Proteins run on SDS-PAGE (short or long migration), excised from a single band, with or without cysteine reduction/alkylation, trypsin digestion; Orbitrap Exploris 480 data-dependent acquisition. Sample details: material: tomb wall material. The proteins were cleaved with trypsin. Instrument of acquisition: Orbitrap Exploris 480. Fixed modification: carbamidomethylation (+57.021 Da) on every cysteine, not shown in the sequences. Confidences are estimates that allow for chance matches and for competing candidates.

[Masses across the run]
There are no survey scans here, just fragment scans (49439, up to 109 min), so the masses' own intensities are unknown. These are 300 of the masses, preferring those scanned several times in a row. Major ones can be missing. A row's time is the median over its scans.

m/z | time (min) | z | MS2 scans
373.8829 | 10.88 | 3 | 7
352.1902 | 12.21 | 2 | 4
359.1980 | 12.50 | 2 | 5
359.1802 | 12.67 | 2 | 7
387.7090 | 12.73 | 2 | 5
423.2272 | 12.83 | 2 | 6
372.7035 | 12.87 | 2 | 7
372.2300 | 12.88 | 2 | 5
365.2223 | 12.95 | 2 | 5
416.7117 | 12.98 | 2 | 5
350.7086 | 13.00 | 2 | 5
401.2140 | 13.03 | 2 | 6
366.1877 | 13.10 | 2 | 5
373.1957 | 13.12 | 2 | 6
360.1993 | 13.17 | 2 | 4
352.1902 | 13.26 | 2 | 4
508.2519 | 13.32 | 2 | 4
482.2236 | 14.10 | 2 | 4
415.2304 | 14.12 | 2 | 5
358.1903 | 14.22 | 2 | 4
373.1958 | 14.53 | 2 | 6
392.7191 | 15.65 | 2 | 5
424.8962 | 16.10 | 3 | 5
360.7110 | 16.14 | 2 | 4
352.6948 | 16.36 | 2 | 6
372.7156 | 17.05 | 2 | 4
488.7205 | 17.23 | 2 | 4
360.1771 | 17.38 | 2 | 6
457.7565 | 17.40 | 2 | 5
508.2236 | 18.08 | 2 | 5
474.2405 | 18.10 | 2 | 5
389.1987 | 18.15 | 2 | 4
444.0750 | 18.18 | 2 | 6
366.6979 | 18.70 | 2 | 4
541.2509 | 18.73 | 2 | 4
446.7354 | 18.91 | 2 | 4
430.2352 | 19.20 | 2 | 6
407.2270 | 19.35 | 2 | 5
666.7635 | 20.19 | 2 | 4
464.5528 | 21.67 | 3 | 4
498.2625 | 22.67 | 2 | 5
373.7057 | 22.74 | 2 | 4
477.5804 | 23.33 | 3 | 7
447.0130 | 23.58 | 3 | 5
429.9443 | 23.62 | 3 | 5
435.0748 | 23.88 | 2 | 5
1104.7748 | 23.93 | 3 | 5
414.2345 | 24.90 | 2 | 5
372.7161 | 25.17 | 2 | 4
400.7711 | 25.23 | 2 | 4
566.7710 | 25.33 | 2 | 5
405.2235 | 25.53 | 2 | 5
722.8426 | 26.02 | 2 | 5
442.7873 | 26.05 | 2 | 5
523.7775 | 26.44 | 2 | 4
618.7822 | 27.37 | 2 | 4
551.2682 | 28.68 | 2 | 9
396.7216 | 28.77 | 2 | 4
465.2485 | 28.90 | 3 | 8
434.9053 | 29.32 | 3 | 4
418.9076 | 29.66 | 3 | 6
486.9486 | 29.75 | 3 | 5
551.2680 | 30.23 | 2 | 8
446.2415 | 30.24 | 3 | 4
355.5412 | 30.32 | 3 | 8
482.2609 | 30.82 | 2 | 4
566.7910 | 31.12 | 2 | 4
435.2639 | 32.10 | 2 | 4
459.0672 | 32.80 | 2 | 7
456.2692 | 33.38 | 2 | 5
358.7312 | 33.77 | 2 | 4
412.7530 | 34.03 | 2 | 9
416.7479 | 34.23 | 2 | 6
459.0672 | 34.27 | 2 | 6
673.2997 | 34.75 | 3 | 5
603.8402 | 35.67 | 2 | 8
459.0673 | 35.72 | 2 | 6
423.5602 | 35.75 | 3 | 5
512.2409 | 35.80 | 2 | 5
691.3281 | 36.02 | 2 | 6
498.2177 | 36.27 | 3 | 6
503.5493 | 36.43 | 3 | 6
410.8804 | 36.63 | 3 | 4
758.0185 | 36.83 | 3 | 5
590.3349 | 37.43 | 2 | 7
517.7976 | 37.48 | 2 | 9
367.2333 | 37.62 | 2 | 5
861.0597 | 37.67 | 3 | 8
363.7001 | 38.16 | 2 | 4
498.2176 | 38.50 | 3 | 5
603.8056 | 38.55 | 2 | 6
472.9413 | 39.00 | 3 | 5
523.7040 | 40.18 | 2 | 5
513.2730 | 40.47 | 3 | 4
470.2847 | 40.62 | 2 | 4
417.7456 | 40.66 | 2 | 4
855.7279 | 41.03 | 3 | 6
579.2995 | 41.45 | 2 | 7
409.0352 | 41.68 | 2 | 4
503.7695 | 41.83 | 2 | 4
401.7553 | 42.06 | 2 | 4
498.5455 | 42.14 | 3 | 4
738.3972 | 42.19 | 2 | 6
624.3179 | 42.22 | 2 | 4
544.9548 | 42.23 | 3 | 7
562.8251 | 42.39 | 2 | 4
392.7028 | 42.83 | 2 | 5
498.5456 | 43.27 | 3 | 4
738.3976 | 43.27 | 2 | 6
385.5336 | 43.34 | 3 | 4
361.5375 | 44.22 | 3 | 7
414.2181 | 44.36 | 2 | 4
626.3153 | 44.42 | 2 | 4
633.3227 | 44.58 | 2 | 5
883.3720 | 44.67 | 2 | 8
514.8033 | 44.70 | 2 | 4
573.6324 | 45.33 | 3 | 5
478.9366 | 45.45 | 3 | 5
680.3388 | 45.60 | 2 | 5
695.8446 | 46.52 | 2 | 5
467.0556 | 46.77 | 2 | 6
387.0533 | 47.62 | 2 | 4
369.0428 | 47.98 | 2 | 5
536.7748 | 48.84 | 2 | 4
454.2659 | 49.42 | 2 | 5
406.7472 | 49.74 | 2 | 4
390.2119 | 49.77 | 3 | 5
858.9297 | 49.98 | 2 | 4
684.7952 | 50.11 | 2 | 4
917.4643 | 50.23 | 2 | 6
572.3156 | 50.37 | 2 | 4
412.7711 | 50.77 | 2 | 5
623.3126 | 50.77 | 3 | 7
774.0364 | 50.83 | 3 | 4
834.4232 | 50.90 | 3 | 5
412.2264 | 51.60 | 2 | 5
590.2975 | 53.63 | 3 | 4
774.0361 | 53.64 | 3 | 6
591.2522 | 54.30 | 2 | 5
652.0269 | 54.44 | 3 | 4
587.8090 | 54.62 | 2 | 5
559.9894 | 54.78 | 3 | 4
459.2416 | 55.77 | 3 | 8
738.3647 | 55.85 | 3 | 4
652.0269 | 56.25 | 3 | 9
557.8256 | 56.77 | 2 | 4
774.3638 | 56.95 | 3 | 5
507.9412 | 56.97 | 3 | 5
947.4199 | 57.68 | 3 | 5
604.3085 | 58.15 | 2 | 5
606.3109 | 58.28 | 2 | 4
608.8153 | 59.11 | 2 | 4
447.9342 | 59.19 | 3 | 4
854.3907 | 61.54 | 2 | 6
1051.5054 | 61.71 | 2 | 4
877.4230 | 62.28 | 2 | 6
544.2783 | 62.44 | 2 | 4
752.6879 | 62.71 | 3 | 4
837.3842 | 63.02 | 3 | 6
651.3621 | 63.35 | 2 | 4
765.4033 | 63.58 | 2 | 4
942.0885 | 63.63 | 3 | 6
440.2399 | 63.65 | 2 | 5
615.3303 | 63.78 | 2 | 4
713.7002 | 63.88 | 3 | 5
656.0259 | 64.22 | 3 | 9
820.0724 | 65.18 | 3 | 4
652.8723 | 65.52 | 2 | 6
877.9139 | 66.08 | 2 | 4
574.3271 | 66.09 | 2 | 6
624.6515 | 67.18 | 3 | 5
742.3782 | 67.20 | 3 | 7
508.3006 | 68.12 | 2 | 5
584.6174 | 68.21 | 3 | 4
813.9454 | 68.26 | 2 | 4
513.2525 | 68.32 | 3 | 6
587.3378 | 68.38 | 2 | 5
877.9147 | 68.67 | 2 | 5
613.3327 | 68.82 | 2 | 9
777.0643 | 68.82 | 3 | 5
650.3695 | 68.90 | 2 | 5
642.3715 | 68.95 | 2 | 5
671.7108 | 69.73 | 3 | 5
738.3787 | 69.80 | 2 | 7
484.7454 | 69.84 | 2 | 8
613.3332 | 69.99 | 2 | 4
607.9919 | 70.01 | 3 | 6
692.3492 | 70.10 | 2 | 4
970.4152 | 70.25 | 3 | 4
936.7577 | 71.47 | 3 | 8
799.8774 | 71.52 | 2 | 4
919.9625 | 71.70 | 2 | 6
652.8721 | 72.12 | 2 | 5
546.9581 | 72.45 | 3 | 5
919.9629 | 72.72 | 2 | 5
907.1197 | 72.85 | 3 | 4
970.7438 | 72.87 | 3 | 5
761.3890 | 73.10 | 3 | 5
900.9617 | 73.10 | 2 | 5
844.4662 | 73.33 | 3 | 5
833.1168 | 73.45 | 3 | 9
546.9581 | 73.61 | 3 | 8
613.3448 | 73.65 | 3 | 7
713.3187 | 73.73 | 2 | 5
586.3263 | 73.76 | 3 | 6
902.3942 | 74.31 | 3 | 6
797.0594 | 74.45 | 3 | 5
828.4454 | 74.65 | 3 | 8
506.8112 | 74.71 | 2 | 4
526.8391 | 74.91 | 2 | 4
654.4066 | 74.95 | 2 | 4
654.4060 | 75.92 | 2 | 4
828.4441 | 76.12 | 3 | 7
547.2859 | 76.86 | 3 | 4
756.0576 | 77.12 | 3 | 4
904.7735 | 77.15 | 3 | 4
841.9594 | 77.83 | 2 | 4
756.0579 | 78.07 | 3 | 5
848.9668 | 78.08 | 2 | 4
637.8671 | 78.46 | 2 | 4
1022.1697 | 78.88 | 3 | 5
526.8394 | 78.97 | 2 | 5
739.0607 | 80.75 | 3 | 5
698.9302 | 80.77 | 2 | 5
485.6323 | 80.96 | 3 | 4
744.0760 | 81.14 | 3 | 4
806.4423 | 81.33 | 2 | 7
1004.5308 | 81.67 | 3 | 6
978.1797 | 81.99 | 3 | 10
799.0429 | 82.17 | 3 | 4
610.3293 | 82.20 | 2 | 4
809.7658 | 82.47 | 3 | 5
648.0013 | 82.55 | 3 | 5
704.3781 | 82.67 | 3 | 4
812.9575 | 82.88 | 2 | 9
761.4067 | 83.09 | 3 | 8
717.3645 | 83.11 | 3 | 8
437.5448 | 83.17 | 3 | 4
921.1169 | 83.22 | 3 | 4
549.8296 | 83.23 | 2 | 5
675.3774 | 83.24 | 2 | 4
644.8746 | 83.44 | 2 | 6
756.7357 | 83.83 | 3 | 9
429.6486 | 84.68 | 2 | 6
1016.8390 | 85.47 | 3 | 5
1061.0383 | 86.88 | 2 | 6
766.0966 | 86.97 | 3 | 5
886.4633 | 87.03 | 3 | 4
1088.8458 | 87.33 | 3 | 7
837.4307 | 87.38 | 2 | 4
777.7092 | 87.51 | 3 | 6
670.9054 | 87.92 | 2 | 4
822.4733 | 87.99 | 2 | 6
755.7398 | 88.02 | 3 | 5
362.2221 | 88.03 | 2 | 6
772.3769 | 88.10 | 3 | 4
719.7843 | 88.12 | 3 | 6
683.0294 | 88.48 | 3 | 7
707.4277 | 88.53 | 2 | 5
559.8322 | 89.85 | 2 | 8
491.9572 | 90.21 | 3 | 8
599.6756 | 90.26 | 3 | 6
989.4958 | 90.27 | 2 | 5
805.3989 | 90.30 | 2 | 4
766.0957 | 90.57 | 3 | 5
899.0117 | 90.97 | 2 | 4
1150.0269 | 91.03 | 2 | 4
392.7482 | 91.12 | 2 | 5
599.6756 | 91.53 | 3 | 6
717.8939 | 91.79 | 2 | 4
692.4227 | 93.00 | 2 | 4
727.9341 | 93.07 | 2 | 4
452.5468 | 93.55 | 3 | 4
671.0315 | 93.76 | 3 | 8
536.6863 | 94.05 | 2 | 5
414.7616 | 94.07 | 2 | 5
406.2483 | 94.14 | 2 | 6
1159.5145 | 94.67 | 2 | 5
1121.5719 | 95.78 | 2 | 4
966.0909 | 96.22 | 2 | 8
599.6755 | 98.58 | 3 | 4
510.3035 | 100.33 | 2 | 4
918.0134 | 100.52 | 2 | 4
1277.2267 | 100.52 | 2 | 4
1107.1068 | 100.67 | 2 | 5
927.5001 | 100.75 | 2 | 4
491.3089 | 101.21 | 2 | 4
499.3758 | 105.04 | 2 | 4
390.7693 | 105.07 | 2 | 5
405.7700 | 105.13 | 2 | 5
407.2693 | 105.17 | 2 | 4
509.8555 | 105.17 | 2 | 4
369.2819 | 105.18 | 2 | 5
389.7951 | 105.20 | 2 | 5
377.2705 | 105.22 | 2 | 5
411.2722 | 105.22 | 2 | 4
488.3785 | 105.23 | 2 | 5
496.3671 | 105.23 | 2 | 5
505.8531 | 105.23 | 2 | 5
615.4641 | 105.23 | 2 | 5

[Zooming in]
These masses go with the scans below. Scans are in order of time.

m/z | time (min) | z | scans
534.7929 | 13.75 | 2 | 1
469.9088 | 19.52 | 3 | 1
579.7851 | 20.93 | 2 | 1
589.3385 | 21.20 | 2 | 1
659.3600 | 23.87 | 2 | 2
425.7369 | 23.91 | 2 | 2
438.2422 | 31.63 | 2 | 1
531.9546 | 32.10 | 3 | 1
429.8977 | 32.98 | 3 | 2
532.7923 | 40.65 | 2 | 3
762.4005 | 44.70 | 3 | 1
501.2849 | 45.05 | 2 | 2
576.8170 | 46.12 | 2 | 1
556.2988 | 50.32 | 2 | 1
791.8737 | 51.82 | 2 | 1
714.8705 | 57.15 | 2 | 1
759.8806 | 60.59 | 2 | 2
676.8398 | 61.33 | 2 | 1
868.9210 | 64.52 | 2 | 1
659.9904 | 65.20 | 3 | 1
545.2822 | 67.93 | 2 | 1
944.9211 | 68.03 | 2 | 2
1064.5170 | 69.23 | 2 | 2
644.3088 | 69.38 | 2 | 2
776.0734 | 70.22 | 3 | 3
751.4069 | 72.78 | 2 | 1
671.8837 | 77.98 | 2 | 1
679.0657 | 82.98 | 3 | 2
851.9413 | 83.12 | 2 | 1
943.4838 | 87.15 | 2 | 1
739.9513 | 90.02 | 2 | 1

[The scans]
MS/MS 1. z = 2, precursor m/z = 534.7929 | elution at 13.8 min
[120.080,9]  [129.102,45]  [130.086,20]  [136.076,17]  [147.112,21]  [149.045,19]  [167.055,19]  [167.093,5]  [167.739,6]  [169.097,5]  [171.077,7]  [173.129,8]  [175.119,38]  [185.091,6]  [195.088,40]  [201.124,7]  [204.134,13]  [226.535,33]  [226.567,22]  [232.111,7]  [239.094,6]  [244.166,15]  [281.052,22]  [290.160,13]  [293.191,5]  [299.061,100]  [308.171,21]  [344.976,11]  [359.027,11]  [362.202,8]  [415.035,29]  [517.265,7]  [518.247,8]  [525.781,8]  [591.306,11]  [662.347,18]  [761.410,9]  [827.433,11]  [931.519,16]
First choice: HGLVAGATGTGK
P(correct): 0.99
Close rivals: none
Ions assigned:
  129.102 y1-H2O
  130.086 y1-NH3
  147.112 y1
  167.093 a2
  195.088 b2
  204.134 y2
  290.160 b3-H2O
  308.171 b3
  362.202 y4
  517.265 y6-NH3
  525.781 prec-H2O 2+
  591.306 y7
  662.347 y8
  761.410 y9
  931.519 y11

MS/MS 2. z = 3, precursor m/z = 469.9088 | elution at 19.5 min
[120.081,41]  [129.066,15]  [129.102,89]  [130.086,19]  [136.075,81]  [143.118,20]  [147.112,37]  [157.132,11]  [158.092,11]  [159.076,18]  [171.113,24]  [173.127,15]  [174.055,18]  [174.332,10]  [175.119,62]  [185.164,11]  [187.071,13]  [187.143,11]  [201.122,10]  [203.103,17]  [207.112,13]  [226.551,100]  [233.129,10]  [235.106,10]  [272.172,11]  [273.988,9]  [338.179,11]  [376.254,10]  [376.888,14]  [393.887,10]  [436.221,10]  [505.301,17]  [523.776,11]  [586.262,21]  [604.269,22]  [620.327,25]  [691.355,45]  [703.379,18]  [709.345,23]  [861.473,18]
First choice: TPYGQGLADETKK
P(correct): 0.99
Close rivals: none
Ions assigned:
  129.102 y1-H2O
  130.086 y1-NH3
  136.075 Imm-Y
  147.112 y1
  171.113 a2
  376.254 y3
  505.301 y4
  523.776 y10 2+
  586.262 b6-H2O
  604.269 b6
  620.327 y5
  691.355 y6
  861.473 y8

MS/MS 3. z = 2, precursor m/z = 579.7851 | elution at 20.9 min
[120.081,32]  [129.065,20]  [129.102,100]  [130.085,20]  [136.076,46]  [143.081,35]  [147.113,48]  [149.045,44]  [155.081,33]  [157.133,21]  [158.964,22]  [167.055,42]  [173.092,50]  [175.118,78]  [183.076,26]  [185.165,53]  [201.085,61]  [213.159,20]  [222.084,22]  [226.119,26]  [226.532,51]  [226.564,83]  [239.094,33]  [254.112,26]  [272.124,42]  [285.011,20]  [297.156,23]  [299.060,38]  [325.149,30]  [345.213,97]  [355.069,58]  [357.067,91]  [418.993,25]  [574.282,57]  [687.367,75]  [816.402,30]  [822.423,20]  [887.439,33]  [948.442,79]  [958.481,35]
First choice: EAAAELGGDPTK
P(correct): 0.99
Close rivals: none
Ions assigned:
  129.102 y1-H2O
  130.085 y1-NH3
  147.113 y1
  173.092 a2
  183.076 b2-H2O
  201.085 b2
  254.112 b3-H2O
  272.124 b3
  325.149 b4-H2O
  345.213 y3
  574.282 y6
  687.367 y7
  816.402 y8
  887.439 y9
  958.481 y10

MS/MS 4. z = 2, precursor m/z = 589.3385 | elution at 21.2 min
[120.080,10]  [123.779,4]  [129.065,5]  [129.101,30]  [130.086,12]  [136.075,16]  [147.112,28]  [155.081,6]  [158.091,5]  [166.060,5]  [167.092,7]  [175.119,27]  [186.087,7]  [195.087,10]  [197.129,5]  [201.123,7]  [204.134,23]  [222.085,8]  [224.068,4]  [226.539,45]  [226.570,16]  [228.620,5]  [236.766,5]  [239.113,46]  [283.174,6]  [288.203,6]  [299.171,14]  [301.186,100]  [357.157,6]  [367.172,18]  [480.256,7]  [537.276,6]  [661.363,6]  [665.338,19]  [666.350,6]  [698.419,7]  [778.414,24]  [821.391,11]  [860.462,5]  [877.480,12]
First choice: THQIGQIVPGK
P(correct): 0.99
Close rivals: none
Ions assigned:
  129.101 y1-H2O
  130.086 y1-NH3
  147.112 y1
  155.081 PG internal
  158.091 GQ-CO internal
  186.087 GQ internal
  197.129 VP internal
  204.134 y2
  239.113 b2
  283.174 y3-H2O
  299.171 QIG internal
  301.186 y3
  367.172 b3
  480.256 b4
  537.276 b5
  665.338 b6
  698.419 y7
  778.414 b7
  860.462 b8-NH3
  877.480 b8

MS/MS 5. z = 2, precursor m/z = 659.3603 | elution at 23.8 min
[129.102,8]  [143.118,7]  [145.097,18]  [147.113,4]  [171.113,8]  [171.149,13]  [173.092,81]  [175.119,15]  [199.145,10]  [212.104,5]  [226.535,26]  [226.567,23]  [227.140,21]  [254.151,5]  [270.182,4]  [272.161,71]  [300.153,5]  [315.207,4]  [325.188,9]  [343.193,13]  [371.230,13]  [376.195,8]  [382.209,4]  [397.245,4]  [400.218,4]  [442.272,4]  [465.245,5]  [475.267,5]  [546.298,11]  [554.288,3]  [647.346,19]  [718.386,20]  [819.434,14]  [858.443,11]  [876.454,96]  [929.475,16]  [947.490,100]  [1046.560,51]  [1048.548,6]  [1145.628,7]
First choice: TAVVAGTATAVSNR
P(correct): 0.99
Close rivals: none
Ions assigned:
  143.118 AV-CO internal
  145.097 a2
  171.113 AV internal
  171.149 VV-CO internal
  173.092 b2
  175.119 y1
  199.145 VV internal
  254.151 b3-H2O
  270.182 AVV internal
  272.161 b3
  371.230 b4
  376.195 y3
  465.245 y10-H2O 2+
  475.267 y4
  546.298 y5
  647.346 y6
  718.386 y7
  819.434 y8
  858.443 y9-H2O
  876.454 y9
  929.475 y10-H2O
  947.490 y10
  1046.560 y11
  1145.628 y12

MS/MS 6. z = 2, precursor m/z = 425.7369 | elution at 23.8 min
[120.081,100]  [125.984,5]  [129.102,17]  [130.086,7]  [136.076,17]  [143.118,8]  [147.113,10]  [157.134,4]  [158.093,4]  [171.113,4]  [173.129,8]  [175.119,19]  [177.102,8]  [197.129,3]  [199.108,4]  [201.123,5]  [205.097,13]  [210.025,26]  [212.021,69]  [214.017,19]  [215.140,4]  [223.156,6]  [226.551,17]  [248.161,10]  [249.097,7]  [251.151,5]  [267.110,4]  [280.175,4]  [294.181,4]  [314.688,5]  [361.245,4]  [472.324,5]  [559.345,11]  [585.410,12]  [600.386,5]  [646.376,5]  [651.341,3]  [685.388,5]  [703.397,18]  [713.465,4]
First choice: FGSPTITK
P(correct): 0.99
Close rivals: none
Ions assigned:
  120.081 Imm-F
  129.102 y1-H2O
  130.086 y1-NH3
  147.113 y1
  171.113 PT-CO internal
  177.102 a2
  197.129 TI-H2O internal
  199.108 PT internal
  205.097 b2
  215.140 TI internal
  248.161 y2
  280.175 y5 2+
  314.688 y6-H2O 2+
  361.245 y3
  559.345 y5
  646.376 y6
  685.388 y7-H2O
  703.397 y7

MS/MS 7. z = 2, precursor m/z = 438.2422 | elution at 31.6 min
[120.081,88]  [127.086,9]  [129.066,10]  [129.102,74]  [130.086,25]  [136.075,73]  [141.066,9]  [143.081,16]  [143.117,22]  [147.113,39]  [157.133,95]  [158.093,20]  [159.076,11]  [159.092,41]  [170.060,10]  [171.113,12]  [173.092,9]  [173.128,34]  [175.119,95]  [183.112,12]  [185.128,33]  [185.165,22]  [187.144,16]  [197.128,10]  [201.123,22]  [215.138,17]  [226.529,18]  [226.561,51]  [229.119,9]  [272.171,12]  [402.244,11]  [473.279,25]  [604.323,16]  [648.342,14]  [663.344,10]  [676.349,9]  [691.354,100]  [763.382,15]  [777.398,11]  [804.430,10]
First choice: ALSMAINR
P(correct): 0.95
Close rivals: none
Ions assigned:
  157.133 a2
  158.093 y1-NH3
  175.119 y1
  185.128 b2
  402.244 y3
  473.279 y4
  604.323 y5
  691.354 y6
  804.430 y7

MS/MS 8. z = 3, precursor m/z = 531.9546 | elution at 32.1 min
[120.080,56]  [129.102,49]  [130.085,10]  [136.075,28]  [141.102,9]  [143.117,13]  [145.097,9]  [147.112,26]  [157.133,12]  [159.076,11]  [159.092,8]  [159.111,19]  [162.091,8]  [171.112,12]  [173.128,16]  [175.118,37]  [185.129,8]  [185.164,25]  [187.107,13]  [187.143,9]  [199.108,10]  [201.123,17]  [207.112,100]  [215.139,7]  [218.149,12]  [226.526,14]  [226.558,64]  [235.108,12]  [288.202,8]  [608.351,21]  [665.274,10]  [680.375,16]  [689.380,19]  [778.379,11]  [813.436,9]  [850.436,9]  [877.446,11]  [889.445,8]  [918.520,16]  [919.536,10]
First choice: SFGSPTVTKDGVTVAK
P(correct): 0.90
Close rivals: none
Ions assigned:
  120.080 Imm-F
  129.102 y1-H2O
  130.085 y1-NH3
  143.117 VA-CO internal
  147.112 y1
  159.111 y3 2+
  171.112 VA internal
  199.108 PT internal
  201.123 y2-NH3
  207.112 a2
  218.149 y2
  235.108 b2
  608.351 y12 2+
  680.375 y14 2+
  689.380 y7
  918.520 y9

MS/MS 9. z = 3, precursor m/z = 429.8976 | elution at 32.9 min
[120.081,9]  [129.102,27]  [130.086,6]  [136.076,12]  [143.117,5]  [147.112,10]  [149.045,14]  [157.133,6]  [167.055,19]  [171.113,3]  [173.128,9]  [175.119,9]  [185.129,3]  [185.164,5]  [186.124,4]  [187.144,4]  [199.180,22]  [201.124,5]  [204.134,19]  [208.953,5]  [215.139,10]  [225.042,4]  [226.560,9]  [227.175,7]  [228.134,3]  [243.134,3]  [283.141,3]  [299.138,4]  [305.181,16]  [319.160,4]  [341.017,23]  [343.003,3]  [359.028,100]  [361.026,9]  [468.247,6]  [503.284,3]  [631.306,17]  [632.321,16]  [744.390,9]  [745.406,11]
First choice: LEGDKLEALDGK
P(correct): 0.99
Close rivals: none
Ions assigned:
  129.102 y1-H2O
  130.086 y1-NH3
  147.112 y1
  186.124 y2-H2O
  204.134 y2
  215.139 a2
  243.134 b2
  319.160 y3
  503.284 y5
  632.321 y6
  745.406 y7

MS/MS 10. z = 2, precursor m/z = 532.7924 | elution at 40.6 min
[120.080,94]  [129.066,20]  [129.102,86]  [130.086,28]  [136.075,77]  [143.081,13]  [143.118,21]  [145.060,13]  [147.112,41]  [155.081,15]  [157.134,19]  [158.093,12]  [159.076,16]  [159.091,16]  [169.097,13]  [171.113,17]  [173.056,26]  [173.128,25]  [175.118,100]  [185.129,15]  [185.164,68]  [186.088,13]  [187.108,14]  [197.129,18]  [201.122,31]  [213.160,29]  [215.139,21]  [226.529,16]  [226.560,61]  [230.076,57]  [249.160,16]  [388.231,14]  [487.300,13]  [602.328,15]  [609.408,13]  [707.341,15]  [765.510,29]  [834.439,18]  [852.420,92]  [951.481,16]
First choice: IVSYDVVGGR
P(correct): 0.99
Close rivals: none
Ions assigned:
  136.075 Imm-Y
  158.093 y1-NH3
  175.118 y1
  185.164 a2
  213.160 b2
  388.231 y4
  487.300 y5
  602.328 y6
  852.420 y8
  951.481 y9

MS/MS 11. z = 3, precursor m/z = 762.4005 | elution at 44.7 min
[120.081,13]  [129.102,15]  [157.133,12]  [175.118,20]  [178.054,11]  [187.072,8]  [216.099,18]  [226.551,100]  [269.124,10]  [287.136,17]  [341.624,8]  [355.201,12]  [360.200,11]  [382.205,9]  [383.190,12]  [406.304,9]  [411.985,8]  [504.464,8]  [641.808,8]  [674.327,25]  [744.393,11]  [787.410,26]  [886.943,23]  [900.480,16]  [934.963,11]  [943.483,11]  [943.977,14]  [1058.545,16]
First choice: QSAILSAEGNKQSAILNAEGQR
P(correct): 0.90
Close rivals: none
Ions assigned:
  175.118 y1
  187.072 EG internal
  216.099 b2
  269.124 b3-H2O
  287.136 b3
  360.200 y3
  382.205 b4-H2O
  383.190 b4-NH3
  674.327 y6
  787.410 y7
  886.943 y17 2+
  900.480 y8
  934.963 y18-NH3 2+
  943.483 y18 2+
  943.977 y18 2+ isotope
  1058.545 y10

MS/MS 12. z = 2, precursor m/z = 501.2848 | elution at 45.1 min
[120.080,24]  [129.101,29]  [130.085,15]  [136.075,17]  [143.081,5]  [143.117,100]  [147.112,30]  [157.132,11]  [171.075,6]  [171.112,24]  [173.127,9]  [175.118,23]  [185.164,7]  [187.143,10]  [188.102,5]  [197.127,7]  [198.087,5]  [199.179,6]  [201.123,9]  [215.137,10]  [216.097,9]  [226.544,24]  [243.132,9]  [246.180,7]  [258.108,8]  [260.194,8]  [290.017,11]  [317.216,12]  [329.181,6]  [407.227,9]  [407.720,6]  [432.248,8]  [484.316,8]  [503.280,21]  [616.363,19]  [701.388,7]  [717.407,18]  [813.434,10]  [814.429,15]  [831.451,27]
First choice: GLNTLADAVK
P(correct): 0.99
Close rivals: none
Ions assigned:
  129.101 y1-H2O
  130.085 y1-NH3
  143.117 a2
  147.112 y1
  171.112 b2
  187.143 TL-CO internal
  188.102 NT-CO internal
  197.127 TL-H2O internal
  198.087 NT-H2O internal
  215.137 TL internal
  216.097 NT internal
  246.180 y2
  258.108 ADA internal
  317.216 y3
  329.181 LNT internal
  407.227 y8-H2O 2+
  407.720 y8-NH3 2+
  503.280 y5
  616.363 y6
  717.407 y7
  813.434 y8-H2O
  814.429 y8-NH3
  831.451 y8

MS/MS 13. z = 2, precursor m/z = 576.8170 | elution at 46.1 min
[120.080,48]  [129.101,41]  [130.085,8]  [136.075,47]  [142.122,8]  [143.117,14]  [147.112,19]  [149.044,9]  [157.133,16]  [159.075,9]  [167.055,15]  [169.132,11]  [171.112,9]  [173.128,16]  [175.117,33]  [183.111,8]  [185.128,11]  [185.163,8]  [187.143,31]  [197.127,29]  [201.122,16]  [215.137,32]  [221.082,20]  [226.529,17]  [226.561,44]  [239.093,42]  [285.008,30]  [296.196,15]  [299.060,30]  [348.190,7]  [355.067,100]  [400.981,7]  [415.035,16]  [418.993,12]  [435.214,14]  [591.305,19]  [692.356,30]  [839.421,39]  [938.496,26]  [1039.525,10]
First choice: LTVFTGVSGSGK
P(correct): 0.98
Close rivals: none
Ions assigned:
  120.080 Imm-F
  129.101 y1-H2O
  130.085 y1-NH3
  147.112 y1
  187.143 a2
  197.127 b2-H2O
  215.137 b2
  296.196 b3-H2O
  348.190 y4
  435.214 y5
  591.305 y7
  692.356 y8
  839.421 y9
  938.496 y10
  1039.525 y11

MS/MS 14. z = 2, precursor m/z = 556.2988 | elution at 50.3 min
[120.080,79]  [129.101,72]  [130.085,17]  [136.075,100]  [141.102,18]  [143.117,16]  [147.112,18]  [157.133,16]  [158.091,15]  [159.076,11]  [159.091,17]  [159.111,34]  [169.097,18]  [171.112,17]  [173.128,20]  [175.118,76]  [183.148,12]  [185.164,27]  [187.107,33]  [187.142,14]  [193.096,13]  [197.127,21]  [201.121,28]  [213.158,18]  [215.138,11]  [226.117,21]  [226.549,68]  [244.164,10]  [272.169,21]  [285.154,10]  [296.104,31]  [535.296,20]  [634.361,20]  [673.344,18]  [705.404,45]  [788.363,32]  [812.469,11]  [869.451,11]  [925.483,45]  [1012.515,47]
First choice: VSGYAVNFVR
P(correct): 0.95
Close rivals: none
Ions assigned:
  120.080 Imm-F
  136.075 Imm-Y
  143.117 AV-CO internal
  158.091 y1-NH3
  159.111 a2
  169.097 b2-H2O
  171.112 AV internal
  175.118 y1
  187.107 b2
  226.117 b3-H2O
  285.154 AVN internal
  535.296 y4
  634.361 y5
  705.404 y6
  925.483 y8
  1012.515 y9

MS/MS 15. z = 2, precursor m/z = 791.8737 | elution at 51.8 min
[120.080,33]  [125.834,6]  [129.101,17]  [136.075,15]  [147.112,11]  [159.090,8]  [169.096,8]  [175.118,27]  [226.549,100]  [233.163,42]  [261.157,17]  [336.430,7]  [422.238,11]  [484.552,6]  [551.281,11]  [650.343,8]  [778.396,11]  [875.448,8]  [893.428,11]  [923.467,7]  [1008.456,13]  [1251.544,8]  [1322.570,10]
First choice: FIADQDN[+0.9840]GAVEFQK
P(correct): 0.98
Close rivals: none
Ions assigned:
  120.080 Imm-F
  129.101 y1-H2O
  147.112 y1
  233.163 a2
  261.157 b2
  422.238 y3
  551.281 y4
  650.343 y5
  778.396 y7
  893.428 y8
  1008.456 y9
  1251.544 y11
  1322.570 y12

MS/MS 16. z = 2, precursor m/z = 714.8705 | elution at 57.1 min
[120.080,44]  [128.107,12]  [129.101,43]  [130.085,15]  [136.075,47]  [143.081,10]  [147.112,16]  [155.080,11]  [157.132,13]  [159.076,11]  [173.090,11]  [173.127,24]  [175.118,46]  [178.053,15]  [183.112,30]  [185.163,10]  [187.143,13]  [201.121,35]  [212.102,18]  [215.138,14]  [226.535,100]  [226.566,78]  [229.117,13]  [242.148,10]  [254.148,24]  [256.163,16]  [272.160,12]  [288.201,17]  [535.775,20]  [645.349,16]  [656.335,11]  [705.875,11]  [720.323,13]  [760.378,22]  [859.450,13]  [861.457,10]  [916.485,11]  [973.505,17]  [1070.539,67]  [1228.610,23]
First choice: VTASPNVDLDELR
P(correct): 0.99
Close rivals: none
Ions assigned:
  155.080 TA-H2O internal
  159.076 AS internal
  173.090 TA internal
  173.127 a2
  175.118 y1
  183.112 b2-H2O
  201.121 b2
  212.102 PN internal
  229.117 DL internal
  254.148 b3-H2O
  272.160 b3
  288.201 y2
  535.775 y9 2+
  645.349 y5
  656.335 y12-H2O 2+
  760.378 y6
  859.450 y7
  1070.539 y9
  1228.610 y11

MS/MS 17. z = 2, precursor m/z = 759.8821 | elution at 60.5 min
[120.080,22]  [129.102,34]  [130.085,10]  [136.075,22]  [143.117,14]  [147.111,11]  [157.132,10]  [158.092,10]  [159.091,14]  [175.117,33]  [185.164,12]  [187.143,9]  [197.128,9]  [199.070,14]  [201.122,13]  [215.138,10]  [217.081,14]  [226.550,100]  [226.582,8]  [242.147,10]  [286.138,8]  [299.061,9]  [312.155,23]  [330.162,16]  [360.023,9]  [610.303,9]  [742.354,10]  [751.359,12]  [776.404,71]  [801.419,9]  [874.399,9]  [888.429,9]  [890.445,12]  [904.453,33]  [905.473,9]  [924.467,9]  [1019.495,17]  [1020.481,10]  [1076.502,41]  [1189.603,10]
First choice: ESLLGDQPGAFASAR
P(correct): 0.99
Close rivals: none
Ions assigned:
  120.080 Imm-F
  158.092 y1-NH3
  175.117 y1
  199.070 b2-H2O
  201.122 SL internal
  217.081 b2
  286.138 LGD internal
  312.155 b3-H2O
  330.162 b3
  751.359 prec-NH3 2+
  776.404 y8
  904.453 y9
  1019.495 y10
  1076.502 y11
  1189.603 y12

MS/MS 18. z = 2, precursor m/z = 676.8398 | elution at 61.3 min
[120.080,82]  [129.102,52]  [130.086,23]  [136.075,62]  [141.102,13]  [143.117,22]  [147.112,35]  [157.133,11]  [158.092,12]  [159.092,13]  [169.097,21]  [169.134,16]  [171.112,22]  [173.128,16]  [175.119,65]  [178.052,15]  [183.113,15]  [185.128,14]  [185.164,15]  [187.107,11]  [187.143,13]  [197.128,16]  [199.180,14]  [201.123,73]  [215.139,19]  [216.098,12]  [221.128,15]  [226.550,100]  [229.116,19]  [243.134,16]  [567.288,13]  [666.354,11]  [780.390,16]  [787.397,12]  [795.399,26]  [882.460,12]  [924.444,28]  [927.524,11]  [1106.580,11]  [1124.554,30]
First choice: unassigned

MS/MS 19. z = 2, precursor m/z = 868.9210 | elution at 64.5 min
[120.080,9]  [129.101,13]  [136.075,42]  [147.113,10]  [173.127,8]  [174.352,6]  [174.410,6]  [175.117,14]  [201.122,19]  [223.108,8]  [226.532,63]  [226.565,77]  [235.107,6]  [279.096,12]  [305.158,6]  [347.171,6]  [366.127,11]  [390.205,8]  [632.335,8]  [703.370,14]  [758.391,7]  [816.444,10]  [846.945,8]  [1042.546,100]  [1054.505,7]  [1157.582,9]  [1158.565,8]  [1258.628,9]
First choice: ISYDTDPELALENTR
P(correct): 0.99
Close rivals: none
Ions assigned:
  136.075 Imm-Y
  173.127 a2
  175.117 y1
  201.122 b2
  279.096 YD internal
  366.127 SYD internal
  390.205 y3
  632.335 y5
  703.370 y6
  816.444 y7
  1042.546 y9
  1157.582 y10
  1258.628 y11

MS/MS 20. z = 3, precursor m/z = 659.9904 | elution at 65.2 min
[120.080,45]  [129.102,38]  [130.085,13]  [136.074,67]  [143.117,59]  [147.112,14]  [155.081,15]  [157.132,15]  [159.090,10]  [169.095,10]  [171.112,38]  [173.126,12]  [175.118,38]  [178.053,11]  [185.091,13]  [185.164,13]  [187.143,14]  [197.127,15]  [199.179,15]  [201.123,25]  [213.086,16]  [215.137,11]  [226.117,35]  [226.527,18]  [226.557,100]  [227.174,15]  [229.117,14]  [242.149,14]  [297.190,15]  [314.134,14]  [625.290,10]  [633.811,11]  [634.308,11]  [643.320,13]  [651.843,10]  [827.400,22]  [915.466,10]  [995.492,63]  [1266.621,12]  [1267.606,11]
First choice: GLLDPDTPVDQPSPFDHK
P(correct): 0.85
Close rivals: none
Ions assigned:
  120.080 Imm-F
  129.102 y1-H2O
  130.085 y1-NH3
  143.117 a2
  147.112 y1
  171.112 b2
  314.134 PDT internal
  625.290 y11-NH3 2+
  633.811 y11 2+
  634.308 y11 2+ isotope
  643.320 y5
  827.400 y7
  1266.621 y11

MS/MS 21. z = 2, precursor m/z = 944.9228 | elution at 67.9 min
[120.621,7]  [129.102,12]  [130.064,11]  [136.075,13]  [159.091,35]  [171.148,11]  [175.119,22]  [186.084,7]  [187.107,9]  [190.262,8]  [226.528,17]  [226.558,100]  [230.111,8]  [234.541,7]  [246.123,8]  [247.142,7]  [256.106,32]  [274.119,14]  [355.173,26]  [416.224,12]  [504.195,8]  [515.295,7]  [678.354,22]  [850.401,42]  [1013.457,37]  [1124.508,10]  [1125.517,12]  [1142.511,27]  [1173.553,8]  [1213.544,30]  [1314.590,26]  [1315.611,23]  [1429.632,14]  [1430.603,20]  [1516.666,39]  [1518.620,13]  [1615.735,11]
First choice: WSVSDTAEYGDYVSGPR
P(correct): 0.99
Close rivals: none
Ions assigned:
  136.075 Imm-Y
  159.091 Imm-W
  175.119 y1
  187.107 SV internal
  246.123 a2
  256.106 b2-H2O
  274.119 b2
  355.173 b3-H2O
  416.224 y4
  515.295 y5
  678.354 y6
  850.401 y8
  1013.457 y9
  1124.508 y10-H2O
  1125.517 y10-H2O isotope
  1142.511 y10
  1213.544 y11
  1314.590 y12
  1429.632 y13
  1516.666 y14
  1615.735 y15

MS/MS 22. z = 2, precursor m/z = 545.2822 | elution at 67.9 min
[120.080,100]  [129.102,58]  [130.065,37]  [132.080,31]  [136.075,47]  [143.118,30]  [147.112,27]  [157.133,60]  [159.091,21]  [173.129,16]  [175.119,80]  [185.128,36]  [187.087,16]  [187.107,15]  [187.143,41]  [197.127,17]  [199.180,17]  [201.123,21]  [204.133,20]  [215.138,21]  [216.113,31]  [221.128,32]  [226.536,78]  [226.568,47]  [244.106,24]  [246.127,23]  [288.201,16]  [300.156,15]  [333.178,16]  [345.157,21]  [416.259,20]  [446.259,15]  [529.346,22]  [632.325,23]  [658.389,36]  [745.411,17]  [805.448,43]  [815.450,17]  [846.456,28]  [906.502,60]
First choice: GWTIDALEGK
P(correct): 0.99
Close rivals: none
Ions assigned:
  129.102 y1-H2O
  147.112 y1
  159.091 Imm-W
  187.107 y2-NH3
  204.133 y2
  216.113 a2
  244.106 b2
  300.156 IDA internal
  333.178 y3
  345.157 b3
  446.259 y4
  632.325 y6
  745.411 y7
  846.456 y8

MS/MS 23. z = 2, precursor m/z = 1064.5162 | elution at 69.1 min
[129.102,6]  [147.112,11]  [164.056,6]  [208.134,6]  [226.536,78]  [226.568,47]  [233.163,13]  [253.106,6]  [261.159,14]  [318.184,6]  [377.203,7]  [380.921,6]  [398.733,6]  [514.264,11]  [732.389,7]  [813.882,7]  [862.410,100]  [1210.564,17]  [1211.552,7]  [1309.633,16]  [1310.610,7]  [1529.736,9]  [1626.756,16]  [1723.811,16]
First choice: LFGSPPGYVGYEEGGQLTEK
P(correct): 0.99
Close rivals: none
Ions assigned:
  129.102 y1-H2O
  147.112 y1
  233.163 a2
  261.159 b2
  318.184 b3
  377.203 y3
  514.264 PPGYV internal
  732.389 y7
  813.882 y15 2+
  862.410 y16 2+
  1210.564 y11
  1309.633 y12
  1529.736 y14
  1626.756 y15
  1723.811 y16

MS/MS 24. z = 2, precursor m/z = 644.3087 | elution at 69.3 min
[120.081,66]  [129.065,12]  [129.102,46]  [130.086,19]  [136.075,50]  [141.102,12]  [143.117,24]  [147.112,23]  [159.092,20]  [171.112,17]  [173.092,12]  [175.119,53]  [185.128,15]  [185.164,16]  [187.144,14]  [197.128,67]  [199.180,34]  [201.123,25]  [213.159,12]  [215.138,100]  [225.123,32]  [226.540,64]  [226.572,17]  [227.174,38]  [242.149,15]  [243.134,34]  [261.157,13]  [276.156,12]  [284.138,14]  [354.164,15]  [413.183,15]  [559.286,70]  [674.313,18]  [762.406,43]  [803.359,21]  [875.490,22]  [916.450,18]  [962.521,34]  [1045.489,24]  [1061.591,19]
First choice: EIELEDPWEK
P(correct): 0.99
Close rivals: none
Ions assigned:
  129.102 y1-H2O
  130.086 y1-NH3
  147.112 y1
  159.092 Imm-W
  215.138 a2
  225.123 b2-H2O
  243.134 b2
  276.156 y2
  354.164 b3-H2O
  413.183 PWE internal
  559.286 y4
  674.313 y5
  803.359 y6
  916.450 y7
  1045.489 y8

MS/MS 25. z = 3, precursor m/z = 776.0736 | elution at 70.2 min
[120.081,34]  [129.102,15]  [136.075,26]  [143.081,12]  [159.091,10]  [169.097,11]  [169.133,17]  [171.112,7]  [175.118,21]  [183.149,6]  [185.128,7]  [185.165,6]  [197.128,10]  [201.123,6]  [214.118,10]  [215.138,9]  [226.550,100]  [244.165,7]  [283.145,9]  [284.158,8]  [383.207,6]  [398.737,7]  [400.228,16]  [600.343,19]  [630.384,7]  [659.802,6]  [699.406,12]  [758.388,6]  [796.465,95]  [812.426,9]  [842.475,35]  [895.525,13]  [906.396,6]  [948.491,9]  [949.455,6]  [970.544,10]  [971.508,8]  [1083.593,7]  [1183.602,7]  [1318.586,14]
First choice: AAAAQKN[+0.9840]GVFDDEIVPVSIPQR
P(correct): 0.85
Close rivals: none
Ions assigned:
  120.081 Imm-F
  143.081 b2
  169.133 VP-CO internal
  175.118 y1
  197.128 VP internal
  201.123 SI internal
  214.118 b3
  284.158 PVS internal
  383.207 y3-NH3
  398.737 y7 2+
  400.228 y3
  600.343 y5
  659.802 b13 2+
  699.406 y6
  796.465 y7
  812.426 b9
  895.525 y8
  948.491 y17-H2O 2+
  1318.586 b13

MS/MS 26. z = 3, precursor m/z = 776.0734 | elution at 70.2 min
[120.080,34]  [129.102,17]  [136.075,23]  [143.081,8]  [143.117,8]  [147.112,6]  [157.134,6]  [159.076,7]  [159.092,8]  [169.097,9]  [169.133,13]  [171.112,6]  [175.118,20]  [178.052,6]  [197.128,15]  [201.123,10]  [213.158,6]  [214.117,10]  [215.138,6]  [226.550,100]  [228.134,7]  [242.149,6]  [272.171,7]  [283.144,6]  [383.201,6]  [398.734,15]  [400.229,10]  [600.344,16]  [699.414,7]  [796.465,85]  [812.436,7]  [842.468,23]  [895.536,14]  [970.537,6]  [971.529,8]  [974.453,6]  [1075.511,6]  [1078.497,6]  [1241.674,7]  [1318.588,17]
Same precursor as scan 25 and at about the same time. Shared peaks include scan 25's b13, y1, y3, y5, y6, y7, y7 2+ and y8.
First choice: AAAAQKN[+0.9840]GVFDDEIVPVSIPQR
P(correct): 0.85
Close rivals: none
Ions assigned:
  120.080 Imm-F
  143.081 b2
  169.133 VP-CO internal
  175.118 y1
  197.128 VP internal
  201.123 SI internal
  213.158 IV internal
  214.117 b3
  383.201 y3-NH3
  398.734 y7 2+
  400.229 y3
  600.344 y5
  699.414 y6
  796.465 y7
  895.536 y8
  1318.588 b13

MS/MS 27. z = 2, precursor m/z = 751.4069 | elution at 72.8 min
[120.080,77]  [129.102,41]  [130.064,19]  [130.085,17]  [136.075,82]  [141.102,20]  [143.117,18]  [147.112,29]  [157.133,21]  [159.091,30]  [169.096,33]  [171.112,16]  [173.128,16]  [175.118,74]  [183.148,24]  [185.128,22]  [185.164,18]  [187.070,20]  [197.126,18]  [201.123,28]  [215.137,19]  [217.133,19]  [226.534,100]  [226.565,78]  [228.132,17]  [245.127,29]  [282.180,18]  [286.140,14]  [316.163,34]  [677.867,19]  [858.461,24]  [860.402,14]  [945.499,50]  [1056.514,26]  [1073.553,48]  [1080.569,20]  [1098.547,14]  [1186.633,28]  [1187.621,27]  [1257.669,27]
First choice: FPALQSGEVDVLAR
P(correct): 0.99
Close rivals: none
Ions assigned:
  120.080 Imm-F
  175.118 y1
  217.133 a2
  245.127 b2
  282.180 PAL internal
  286.140 GEV internal
  316.163 b3
  677.867 y13 2+
  858.461 y8
  945.499 y9
  1056.514 y10-NH3
  1073.553 y10
  1186.633 y11
  1257.669 y12

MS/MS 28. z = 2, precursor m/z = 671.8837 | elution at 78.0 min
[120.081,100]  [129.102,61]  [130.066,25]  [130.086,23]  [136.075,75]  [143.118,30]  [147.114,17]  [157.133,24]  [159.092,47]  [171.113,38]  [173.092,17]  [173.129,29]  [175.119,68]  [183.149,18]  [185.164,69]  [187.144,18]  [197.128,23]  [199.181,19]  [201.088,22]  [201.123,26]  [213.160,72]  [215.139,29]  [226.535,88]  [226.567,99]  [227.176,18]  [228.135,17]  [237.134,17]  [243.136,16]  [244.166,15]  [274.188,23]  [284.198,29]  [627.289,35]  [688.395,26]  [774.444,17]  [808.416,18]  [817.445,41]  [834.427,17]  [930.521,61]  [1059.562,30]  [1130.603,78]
First choice: VLAELETALEVR
P(correct): 0.99
Close rivals: none
Ions assigned:
  175.119 y1
  185.164 a2
  213.160 b2
  274.188 y2
  284.198 b3
  688.395 y6
  817.445 y7
  930.521 y8
  1059.562 y9
  1130.603 y10

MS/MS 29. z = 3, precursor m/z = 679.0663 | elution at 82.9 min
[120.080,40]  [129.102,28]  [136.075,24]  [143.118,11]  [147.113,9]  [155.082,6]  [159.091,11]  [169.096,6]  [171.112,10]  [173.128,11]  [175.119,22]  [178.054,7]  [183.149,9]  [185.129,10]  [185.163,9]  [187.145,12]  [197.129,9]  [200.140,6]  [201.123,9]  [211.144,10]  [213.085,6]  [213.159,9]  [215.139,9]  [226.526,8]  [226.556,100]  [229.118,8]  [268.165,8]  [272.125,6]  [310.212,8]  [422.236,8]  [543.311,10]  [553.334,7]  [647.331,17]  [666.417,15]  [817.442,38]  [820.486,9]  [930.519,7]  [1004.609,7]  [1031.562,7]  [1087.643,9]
First choice: DKPLVIPGIATIGIGNTVEK
P(correct): 0.90
Close rivals: none
Ions assigned:
  129.102 y1-H2O
  147.113 y1
  268.165 b5-H2O 2+
  310.212 PLV internal
  553.334 b5
  647.331 y6
  666.417 b6
  817.442 y8
  820.486 b8
  930.519 y9
  1004.609 b10
  1031.562 y10
  1087.643 b11-H2O

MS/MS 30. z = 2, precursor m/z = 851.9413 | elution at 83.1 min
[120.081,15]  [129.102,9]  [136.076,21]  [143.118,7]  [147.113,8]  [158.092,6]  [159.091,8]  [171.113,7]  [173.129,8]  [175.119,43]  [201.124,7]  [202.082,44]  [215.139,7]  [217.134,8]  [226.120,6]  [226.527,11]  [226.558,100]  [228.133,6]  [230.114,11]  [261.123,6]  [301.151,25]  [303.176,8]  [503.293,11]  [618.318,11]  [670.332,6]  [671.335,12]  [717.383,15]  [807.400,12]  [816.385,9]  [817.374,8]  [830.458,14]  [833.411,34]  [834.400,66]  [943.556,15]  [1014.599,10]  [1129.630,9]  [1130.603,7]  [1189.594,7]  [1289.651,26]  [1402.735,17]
First choice: SNVLCDALLVDQISR
P(correct): 0.99
Close rivals: none
Ions assigned:
  158.092 y1-NH3
  175.119 y1
  202.082 b2
  301.151 b3
  503.293 y4
  618.318 y5
  717.383 y6
  943.556 y8
  1014.599 y9
  1129.630 y10
  1289.651 y11
  1402.735 y12

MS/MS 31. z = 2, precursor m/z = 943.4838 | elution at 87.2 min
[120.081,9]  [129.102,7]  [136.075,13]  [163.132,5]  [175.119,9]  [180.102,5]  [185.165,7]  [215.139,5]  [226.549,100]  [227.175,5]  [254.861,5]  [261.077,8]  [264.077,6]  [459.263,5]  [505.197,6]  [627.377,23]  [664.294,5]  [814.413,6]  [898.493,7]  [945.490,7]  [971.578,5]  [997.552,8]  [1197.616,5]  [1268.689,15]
First choice: LM[+15.9949]DELAAEVGVDPLEIR
P(correct): 0.90
Close rivals: none
Ions assigned:
  175.119 y1
  505.197 b4
  627.377 y5
  898.493 y8
  997.552 y9
  1268.689 y12

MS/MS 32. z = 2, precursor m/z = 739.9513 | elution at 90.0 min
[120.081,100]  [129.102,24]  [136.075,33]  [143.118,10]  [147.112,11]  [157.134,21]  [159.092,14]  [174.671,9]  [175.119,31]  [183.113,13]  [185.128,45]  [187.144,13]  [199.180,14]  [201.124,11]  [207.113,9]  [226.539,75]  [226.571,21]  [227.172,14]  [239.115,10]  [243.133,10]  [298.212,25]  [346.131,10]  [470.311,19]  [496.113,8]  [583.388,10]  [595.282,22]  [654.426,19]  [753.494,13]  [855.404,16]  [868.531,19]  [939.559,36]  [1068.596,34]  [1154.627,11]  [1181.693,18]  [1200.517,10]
First choice: LALLEADVALPVVR
P(correct): 0.50
Close rivals: IALLEADVALPVVR - 0.50
Ions assigned, taking the likeliest candidate:
  157.134 a2
  175.119 y1
  185.128 b2
  298.212 b3
  470.311 y4
  583.388 y5
  654.426 y6
  753.494 y7
  868.531 y8
  939.559 y9
  1068.596 y10
  1181.693 y11

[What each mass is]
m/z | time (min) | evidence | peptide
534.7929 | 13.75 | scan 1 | HGLVAGATGTGK
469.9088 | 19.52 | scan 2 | TPYGQGLADETKK
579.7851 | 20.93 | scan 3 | EAAAELGGDPTK
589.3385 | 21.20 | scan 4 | THQIGQIVPGK
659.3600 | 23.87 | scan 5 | TAVVAGTATAVSNR
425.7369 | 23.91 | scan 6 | FGSPTITK
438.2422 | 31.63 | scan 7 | ALSMAINR
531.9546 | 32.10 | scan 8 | SFGSPTVTKDGVTVAK
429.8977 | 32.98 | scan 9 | LEGDKLEALDGK
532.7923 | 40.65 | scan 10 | IVSYDVVGGR
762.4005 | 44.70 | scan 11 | QSAILSAEGNKQSAILNAEGQR
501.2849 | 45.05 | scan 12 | GLNTLADAVK
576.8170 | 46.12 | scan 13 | LTVFTGVSGSGK
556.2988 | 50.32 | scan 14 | VSGYAVNFVR
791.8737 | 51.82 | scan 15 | FIADQDN[+0.9840]GAVEFQK
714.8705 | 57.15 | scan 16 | VTASPNVDLDELR
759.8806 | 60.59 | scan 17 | ESLLGDQPGAFASAR
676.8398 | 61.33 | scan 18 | unknown
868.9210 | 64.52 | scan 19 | ISYDTDPELALENTR
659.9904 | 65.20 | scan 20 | GLLDPDTPVDQPSPFDHK
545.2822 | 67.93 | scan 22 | GWTIDALEGK
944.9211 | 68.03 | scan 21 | WSVSDTAEYGDYVSGPR
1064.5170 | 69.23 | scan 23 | LFGSPPGYVGYEEGGQLTEK
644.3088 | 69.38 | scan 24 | EIELEDPWEK
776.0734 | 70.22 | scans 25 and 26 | AAAAQKN[+0.9840]GVFDDEIVPVSIPQR
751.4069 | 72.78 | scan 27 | FPALQSGEVDVLAR
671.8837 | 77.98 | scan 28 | VLAELETALEVR
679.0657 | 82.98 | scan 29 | DKPLVIPGIATIGIGNTVEK
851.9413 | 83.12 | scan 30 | SNVLCDALLVDQISR
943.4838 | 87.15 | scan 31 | LM[+15.9949]DELAAEVGVDPLEIR
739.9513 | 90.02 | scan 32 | LALLEADVALPVVR (I or L uncertain)